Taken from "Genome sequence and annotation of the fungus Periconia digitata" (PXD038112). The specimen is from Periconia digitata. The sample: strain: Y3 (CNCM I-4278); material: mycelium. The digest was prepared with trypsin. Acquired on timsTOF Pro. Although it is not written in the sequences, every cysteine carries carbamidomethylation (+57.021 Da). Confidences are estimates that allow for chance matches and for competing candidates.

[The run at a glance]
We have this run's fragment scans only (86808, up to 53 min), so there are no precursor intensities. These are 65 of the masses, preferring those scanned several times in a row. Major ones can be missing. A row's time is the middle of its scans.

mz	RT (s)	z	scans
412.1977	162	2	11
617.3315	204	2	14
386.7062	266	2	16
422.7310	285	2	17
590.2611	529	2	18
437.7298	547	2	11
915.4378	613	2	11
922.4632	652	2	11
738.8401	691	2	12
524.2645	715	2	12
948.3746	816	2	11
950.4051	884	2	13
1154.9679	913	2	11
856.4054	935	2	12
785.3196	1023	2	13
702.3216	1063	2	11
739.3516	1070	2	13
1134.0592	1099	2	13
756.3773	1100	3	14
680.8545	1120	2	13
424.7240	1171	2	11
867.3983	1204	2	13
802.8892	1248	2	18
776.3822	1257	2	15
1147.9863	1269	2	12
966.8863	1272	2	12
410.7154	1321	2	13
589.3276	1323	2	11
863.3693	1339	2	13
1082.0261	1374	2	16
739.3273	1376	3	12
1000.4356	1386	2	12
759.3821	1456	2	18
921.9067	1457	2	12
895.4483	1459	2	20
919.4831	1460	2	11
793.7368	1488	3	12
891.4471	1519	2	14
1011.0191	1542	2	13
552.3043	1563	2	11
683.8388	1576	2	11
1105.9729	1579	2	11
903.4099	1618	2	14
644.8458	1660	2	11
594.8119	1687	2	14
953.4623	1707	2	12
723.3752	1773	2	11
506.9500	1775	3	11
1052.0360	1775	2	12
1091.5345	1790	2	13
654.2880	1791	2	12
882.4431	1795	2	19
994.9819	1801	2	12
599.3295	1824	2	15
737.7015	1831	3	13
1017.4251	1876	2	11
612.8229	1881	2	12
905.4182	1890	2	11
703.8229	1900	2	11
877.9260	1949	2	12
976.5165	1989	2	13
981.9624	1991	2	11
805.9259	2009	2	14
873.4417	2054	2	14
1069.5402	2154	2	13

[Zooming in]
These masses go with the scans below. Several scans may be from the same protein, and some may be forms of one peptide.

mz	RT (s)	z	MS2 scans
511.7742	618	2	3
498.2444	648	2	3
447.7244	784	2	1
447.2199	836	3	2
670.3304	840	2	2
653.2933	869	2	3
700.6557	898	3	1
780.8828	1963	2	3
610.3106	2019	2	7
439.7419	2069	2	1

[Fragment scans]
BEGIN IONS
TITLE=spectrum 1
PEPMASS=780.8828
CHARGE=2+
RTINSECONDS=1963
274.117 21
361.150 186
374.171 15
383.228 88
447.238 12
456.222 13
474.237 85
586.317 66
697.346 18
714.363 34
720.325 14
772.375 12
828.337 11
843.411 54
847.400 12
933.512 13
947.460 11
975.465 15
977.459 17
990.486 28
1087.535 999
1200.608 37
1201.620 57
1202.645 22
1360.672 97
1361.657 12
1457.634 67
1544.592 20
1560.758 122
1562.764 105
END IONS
Sequence: SLCIPFEQPDGGIK (confidence 99%)
Source protein: proline--tRNA ligase (PDIGIT_LOCUS1736, A0A9W4XHH2)
Marked peaks: 1087.54 -> y10+, 361.15 -> b3+, 1560.76 -> precursor+, 1360.67 -> y12+, 474.24 -> b4+, 586.32 -> y6+, 843.41 -> y8+, 1200.61 -> y11+, 990.49 -> y9+, 697.35 -> y7-NH3+, 374.17 -> int. PFE, 975.47 -> b8+, 456.22 -> b4-H2O+, 847.40 -> b7+, 772.38 -> precursor-NH3++, 947.46 -> a8+

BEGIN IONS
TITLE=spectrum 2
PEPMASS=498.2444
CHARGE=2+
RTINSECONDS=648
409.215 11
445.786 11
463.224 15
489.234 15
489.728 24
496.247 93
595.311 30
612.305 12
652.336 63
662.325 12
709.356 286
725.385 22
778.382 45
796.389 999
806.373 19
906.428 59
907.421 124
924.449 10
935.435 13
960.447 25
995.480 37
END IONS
Sequence: AQSGGVSFSR (confidence 99%)
Source protein: Ribosomal eL28/Mak16 domain-containing protein (PDIGIT_LOCUS6540, A0A9W4XIS7)
Marked peaks: 796.39 -> y8+, 709.36 -> y7+, 907.42 -> y9-NH3+, 496.25 -> y4+, 652.34 -> y6+, 906.43 -> y9-H2O+, 778.38 -> y8-H2O+, 995.48 -> precursor+, 595.31 -> y5+, 489.73 -> precursor-NH3++, 489.23 -> precursor-H2O++, 409.22 -> y3+, 924.45 -> y9+

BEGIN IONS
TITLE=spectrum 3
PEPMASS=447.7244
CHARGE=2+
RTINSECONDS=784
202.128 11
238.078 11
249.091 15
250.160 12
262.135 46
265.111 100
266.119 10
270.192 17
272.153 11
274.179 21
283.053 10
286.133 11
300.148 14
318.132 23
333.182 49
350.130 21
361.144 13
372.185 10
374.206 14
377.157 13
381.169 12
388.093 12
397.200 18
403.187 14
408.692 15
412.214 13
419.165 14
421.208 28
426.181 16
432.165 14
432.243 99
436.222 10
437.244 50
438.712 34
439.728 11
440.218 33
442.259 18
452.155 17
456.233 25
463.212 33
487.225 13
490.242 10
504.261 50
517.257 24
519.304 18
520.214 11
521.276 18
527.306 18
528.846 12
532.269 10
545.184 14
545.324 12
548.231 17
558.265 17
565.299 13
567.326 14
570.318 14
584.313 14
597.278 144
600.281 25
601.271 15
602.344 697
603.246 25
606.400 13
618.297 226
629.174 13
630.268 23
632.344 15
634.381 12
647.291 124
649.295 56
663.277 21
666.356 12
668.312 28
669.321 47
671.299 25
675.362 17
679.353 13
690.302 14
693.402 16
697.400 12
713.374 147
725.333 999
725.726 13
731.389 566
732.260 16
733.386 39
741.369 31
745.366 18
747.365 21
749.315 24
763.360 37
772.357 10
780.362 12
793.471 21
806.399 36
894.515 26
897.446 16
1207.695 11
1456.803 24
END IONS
Sequence: YEGLVADK (confidence 99%)
Source protein: Ribosomal eL28/Mak16 domain-containing protein (PDIGIT_LOCUS6540, A0A9W4XIS7)
Marked peaks: 602.34 -> y6+, 731.39 -> y7+, 713.37 -> y7-H2O+, 265.11 -> a2+, 432.24 -> y4+, 333.18 -> y3+, 262.14 -> y2+, 463.21 -> b4+, 350.13 -> b3+, 527.31 -> y5-H2O+, 545.32 -> y5+

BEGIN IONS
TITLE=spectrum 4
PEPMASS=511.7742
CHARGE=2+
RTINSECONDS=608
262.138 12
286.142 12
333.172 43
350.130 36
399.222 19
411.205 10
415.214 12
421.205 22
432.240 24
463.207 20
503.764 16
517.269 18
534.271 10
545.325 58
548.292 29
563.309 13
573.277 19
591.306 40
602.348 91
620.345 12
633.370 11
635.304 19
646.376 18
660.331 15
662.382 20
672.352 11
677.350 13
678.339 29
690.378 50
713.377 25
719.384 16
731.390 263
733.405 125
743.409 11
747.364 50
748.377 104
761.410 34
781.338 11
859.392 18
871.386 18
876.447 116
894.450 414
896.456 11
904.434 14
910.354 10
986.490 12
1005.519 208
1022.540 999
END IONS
Against scan 3, this peptide measures about 128.10 Da heavier. Recurring here: scan 3's y2+, y4+, y5+, y6+ and y7+. Shifted by that mass: that scan's b4+ to 591.31 (b5+ here).
Sequence: KYEGLVADK (confidence 99%)
Source protein: Ribosomal eL28/Mak16 domain-containing protein (PDIGIT_LOCUS6540, A0A9W4XIS7)
Marked peaks: 1022.54 -> precursor+, 894.45 -> y8+, 731.39 -> y7+, 876.45 -> b8+, 602.35 -> y6+, 545.33 -> y5+, 690.38 -> b6+, 333.17 -> y3+, 591.31 -> b5+, 350.13 -> int. YEG, 761.41 -> b7+, 713.38 -> y7-H2O+, 432.24 -> y4+, 421.21 -> b3+, 662.38 -> a6+, 399.22 -> int. EGLV, 415.21 -> y4-NH3+, 262.14 -> y2+, 743.41 -> b7-H2O+

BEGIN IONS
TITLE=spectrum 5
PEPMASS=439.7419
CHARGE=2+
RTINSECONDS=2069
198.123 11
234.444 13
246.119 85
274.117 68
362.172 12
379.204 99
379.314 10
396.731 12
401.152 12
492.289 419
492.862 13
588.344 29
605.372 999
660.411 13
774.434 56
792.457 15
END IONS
Sequence: SWILFGR (confidence 98%)
Source protein: proline--tRNA ligase (PDIGIT_LOCUS1736, A0A9W4XHH2)
Marked peaks: 605.37 -> y5+, 492.29 -> y4+, 379.20 -> y3+, 246.12 -> a2+, 274.12 -> b2+, 774.43 -> y6-NH3+, 588.34 -> y5-NH3+

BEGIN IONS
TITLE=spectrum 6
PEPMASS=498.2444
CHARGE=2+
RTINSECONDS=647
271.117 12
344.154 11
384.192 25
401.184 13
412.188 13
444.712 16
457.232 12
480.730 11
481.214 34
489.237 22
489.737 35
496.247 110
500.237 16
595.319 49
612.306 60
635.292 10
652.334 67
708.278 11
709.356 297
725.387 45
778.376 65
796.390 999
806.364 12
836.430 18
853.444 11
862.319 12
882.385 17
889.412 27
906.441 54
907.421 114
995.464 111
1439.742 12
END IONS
Same precursor as scan 2 and at about the same time. Recurring here: that scan's y4+, y5+, y6+, y7+ and y8+.
Sequence: AQSGGVSFSR (confidence 99%)
Source protein: Ribosomal eL28/Mak16 domain-containing protein (PDIGIT_LOCUS6540, A0A9W4XIS7)
Marked peaks: 796.39 -> y8+, 709.36 -> y7+, 907.42 -> y9-NH3+, 496.25 -> y4+, 652.33 -> y6+, 778.38 -> y8-H2O+, 906.44 -> y9-H2O+, 595.32 -> y5+, 489.74 -> precursor-NH3++, 489.24 -> precursor-H2O++, 500.24 -> b6+, 344.15 -> b4+

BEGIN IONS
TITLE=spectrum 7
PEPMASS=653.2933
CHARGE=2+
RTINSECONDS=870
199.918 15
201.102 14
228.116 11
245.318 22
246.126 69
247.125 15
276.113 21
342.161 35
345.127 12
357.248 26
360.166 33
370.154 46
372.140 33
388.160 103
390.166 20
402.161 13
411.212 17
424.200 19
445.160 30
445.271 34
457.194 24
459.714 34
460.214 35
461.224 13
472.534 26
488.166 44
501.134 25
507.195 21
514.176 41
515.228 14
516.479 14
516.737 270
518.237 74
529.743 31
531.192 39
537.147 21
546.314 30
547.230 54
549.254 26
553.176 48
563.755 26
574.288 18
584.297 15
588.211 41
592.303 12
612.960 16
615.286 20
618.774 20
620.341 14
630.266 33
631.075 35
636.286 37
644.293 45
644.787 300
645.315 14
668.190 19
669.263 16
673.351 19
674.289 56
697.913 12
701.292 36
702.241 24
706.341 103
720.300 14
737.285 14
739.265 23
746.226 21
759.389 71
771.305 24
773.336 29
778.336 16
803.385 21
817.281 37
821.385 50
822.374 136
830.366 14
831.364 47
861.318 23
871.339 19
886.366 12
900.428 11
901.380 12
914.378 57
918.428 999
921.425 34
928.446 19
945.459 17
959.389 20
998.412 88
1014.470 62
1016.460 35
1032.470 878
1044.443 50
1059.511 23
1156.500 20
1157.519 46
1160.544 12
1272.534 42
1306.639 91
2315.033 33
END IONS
Sequence: CINPDCTNLAK (confidence 99%)
Source protein: proline--tRNA ligase (PDIGIT_LOCUS1736, A0A9W4XHH2)
Marked peaks: 918.43 -> y8+, 1032.47 -> y9+, 644.79 -> precursor-NH3++, 516.74 -> y9++, 706.34 -> y6+, 388.16 -> b3+, 246.13 -> a2+, 1014.47 -> y9-H2O+, 821.39 -> y7+, 370.15 -> b3-H2O+, 644.29 -> precursor-H2O++, 460.21 -> y8++ isotope, 445.27 -> y4+, 459.71 -> y8++, 360.17 -> a3+, 546.31 -> y5+, 861.32 -> b7+, 900.43 -> y8-H2O+

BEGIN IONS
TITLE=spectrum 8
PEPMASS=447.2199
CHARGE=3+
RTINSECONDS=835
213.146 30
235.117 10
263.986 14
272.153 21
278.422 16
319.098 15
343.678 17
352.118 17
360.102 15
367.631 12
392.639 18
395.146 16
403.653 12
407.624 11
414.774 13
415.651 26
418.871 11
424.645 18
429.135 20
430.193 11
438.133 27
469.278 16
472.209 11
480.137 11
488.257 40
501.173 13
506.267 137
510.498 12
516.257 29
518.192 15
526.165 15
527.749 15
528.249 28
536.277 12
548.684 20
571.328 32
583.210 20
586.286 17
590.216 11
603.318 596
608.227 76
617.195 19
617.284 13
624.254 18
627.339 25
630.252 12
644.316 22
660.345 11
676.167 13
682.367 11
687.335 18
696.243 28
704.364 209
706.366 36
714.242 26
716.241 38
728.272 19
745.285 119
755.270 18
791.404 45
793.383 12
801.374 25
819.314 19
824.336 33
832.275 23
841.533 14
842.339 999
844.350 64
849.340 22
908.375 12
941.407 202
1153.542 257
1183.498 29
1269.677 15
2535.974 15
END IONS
Sequence: SVVLVPHCEGDK (confidence 90%)
Source protein: proline--tRNA ligase (PDIGIT_LOCUS1736, A0A9W4XHH2)
Marked peaks: 842.34 -> y7+, 941.41 -> y8+, 745.29 -> y6+, 608.23 -> y5+, 824.34 -> y7-H2O+, 395.15 -> int. PHC, 527.75 -> y9++, 590.22 -> y5-H2O+, 430.19 -> y4-H2O+

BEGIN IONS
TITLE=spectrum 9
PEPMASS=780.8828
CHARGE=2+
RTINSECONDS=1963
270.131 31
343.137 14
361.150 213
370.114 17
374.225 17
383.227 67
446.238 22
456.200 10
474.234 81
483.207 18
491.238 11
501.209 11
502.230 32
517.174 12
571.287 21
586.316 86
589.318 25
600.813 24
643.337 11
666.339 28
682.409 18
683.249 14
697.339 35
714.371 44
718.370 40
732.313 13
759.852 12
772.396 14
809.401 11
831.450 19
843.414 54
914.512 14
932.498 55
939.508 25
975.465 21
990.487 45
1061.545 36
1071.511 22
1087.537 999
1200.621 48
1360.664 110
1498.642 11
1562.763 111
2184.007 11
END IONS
Same precursor as scan 1 and at about the same time. The peaks in common include that scan's b4+, b8+, y6+, y8+, y9+, y10+, y11+ and y12+.
Sequence: SLCIPFEQPDGGIK (confidence 99%)
Source protein: proline--tRNA ligase (PDIGIT_LOCUS1736, A0A9W4XHH2)
Marked peaks: 1087.54 -> y10+, 361.15 -> b3+, 1360.66 -> y12+, 586.32 -> y6+, 474.23 -> b4+, 843.41 -> y8+, 1200.62 -> y11+, 990.49 -> y9+, 714.37 -> y7+, 697.34 -> y7-NH3+, 502.23 -> int. PFEQ, 600.81 -> y11++, 446.24 -> a4+, 975.47 -> b8+, 571.29 -> b5+, 343.14 -> b3-H2O+

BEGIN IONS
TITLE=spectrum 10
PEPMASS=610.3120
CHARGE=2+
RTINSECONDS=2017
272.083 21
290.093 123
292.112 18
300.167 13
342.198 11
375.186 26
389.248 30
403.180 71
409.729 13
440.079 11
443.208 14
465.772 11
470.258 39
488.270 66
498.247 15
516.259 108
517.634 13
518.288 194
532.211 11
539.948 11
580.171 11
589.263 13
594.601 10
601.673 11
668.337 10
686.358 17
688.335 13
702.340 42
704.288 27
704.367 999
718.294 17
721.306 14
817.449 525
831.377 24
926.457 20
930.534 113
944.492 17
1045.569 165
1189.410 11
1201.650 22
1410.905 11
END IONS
Sequence: SSDLIWEITR (confidence 99%)
Source protein: Ribosomal eL28/Mak16 domain-containing protein (PDIGIT_LOCUS6540, A0A9W4XIS7)
Marked peaks: 704.37 -> y5+, 817.45 -> y6+, 518.29 -> y4+, 1045.57 -> y8+, 290.09 -> b3+, 930.53 -> y7+, 516.26 -> b5+, 403.18 -> b4+, 488.27 -> a5+, 702.34 -> b6+, 389.25 -> y3+, 375.19 -> a4+, 831.38 -> b7+, 272.08 -> b3-H2O+, 926.46 -> b8-H2O+, 686.36 -> y5-H2O+, 498.25 -> b5-H2O+, 300.17 -> int. IW, 342.20 -> int. DLI, 465.77 -> y7++

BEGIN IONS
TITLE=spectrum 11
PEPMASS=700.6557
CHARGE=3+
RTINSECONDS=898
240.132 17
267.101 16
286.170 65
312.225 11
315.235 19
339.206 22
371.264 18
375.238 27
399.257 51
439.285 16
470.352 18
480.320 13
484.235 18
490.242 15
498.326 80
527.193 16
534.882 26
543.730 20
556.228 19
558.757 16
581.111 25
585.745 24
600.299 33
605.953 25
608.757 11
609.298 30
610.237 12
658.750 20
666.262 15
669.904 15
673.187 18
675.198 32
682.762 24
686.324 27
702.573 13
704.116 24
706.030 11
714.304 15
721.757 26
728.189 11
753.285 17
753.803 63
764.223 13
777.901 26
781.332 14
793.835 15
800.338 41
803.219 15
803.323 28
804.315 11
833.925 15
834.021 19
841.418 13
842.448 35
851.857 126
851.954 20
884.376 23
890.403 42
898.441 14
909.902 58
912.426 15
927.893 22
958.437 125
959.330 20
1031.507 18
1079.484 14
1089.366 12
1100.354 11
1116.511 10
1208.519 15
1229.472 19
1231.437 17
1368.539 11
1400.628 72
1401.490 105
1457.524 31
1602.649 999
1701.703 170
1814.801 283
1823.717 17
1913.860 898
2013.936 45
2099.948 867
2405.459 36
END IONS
Relative to scan 8, this peptide measures about 760.31 Da heavier. Moved by the same mass: scan 8's y5+ to 1368.54 (y11+ here), y7+ to 1602.65 (y13+ here), y8+ to 1701.70 (y14+ here).
Sequence: SVVLVPHCEGDKCEDEVK (confidence 99%)
Source protein: proline--tRNA ligase (PDIGIT_LOCUS1736, A0A9W4XHH2)
Marked peaks: 1602.65 -> y13+, 1913.86 -> y16+, 1814.80 -> y15+, 1701.70 -> y14+, 498.33 -> b5+, 286.17 -> b3+, 399.26 -> b4+, 890.40 -> y7-NH3+, 927.89 -> b16++, 371.26 -> a4+, 753.29 -> y12++, 1208.52 -> y10+, 490.24 -> y4+, 1079.48 -> y9+, 480.32 -> b5-H2O+, 1368.54 -> y11+, 312.23 -> int. VVL

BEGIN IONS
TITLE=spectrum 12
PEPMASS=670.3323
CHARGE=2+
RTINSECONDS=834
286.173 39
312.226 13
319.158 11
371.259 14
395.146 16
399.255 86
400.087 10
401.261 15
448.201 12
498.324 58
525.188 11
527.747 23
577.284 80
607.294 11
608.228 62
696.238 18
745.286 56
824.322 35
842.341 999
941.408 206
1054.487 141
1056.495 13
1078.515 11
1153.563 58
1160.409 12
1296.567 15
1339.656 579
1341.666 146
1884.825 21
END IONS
The same neutral mass as scan 8, at another charge and at about the same time. Recurring here: that scan's y5+, y6+, y7+, y8+ and y9++.
Sequence: SVVLVPHCEGDK (confidence 99%)
Source protein: proline--tRNA ligase (PDIGIT_LOCUS1736, A0A9W4XHH2)
Marked peaks: 842.34 -> y7+, 1339.66 -> precursor+, 941.41 -> y8+, 1054.49 -> y9+, 399.26 -> b4+, 577.28 -> y10++, 608.23 -> y5+, 498.32 -> b5+, 1153.56 -> y10+, 745.29 -> y6+, 286.17 -> b3+, 824.32 -> y7-H2O+, 527.75 -> y9++, 696.24 -> int. PHCEGD, 395.15 -> int. PHC, 371.26 -> a4+, 312.23 -> int. VVL, 448.20 -> y4+, 1078.52 -> b10+, 319.16 -> y3+

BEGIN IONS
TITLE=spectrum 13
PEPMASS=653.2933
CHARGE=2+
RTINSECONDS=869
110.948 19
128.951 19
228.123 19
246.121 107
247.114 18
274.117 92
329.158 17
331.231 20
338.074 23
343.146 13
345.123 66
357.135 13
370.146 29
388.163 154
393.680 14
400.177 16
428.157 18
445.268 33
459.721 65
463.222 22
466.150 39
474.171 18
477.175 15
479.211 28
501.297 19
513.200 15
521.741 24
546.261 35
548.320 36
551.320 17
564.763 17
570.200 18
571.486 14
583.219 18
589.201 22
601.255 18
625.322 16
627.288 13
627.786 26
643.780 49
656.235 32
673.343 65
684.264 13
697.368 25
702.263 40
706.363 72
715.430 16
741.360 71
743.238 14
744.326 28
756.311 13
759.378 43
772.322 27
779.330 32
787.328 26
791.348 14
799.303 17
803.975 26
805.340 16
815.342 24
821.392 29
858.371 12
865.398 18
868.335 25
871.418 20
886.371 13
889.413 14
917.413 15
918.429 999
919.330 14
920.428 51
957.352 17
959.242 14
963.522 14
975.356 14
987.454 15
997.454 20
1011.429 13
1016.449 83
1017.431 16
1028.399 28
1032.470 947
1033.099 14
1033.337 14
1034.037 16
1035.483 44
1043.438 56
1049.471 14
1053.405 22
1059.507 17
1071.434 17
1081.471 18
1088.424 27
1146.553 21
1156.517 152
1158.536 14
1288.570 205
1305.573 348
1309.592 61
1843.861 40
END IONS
The same precursor as scan 7 and at about the same time. Shared peaks include that scan's b3+, y4+, y7+, y8+, y8++ and y9+.
Sequence: CINPDCTNLAK (confidence 99%)
Source protein: proline--tRNA ligase (PDIGIT_LOCUS1736, A0A9W4XHH2)
Marked peaks: 918.43 -> y8+, 1032.47 -> y9+, 388.16 -> b3+, 246.12 -> a2+, 274.12 -> b2+, 706.36 -> y6+, 459.72 -> y8++, 445.27 -> y4+, 821.39 -> y7+, 370.15 -> b3-H2O+, 1088.42 -> b9+, 331.23 -> y3+, 583.22 -> b5-NH3+, 564.76 -> y10-NH3++, 1071.43 -> b9-NH3+, 957.35 -> b8-H2O+, 743.24 -> b6-NH3+, 975.36 -> b8+

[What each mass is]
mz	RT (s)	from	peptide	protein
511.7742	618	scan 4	KYEGLVADK	Ribosomal eL28/Mak16 domain-containing protein (A0A9W4XIS7)
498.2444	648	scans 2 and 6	AQSGGVSFSR	Ribosomal eL28/Mak16 domain-containing protein (A0A9W4XIS7)
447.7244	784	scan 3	YEGLVADK	Ribosomal eL28/Mak16 domain-containing protein (A0A9W4XIS7)
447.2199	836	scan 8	SVVLVPHCEGDK	proline--tRNA ligase (A0A9W4XHH2)
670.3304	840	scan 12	SVVLVPHCEGDK	proline--tRNA ligase (A0A9W4XHH2)
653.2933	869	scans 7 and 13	CINPDCTNLAK	proline--tRNA ligase (A0A9W4XHH2)
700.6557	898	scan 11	SVVLVPHCEGDKCEDEVK	proline--tRNA ligase (A0A9W4XHH2)
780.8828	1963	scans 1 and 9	SLCIPFEQPDGGIK	proline--tRNA ligase (A0A9W4XHH2)
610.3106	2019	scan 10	SSDLIWEITR	Ribosomal eL28/Mak16 domain-containing protein (A0A9W4XIS7)
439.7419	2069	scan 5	SWILFGR	proline--tRNA ligase (A0A9W4XHH2)

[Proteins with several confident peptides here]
- Scans 1, 5, 7, 8, 9, 11, 12 and 13: 5 peptides of proline--tRNA ligase (PDIGIT_LOCUS1736, A0A9W4XHH2). These scans cover residues 481-498, 523-536 and 541-558 of its 560 residues.
- Scans 2, 3, 4, 6 and 10: 4 peptides of Ribosomal eL28/Mak16 domain-containing protein (PDIGIT_LOCUS6540, A0A9W4XIS7). These scans cover residues 35-44, 54-63 and 75-83 of its 180 residues.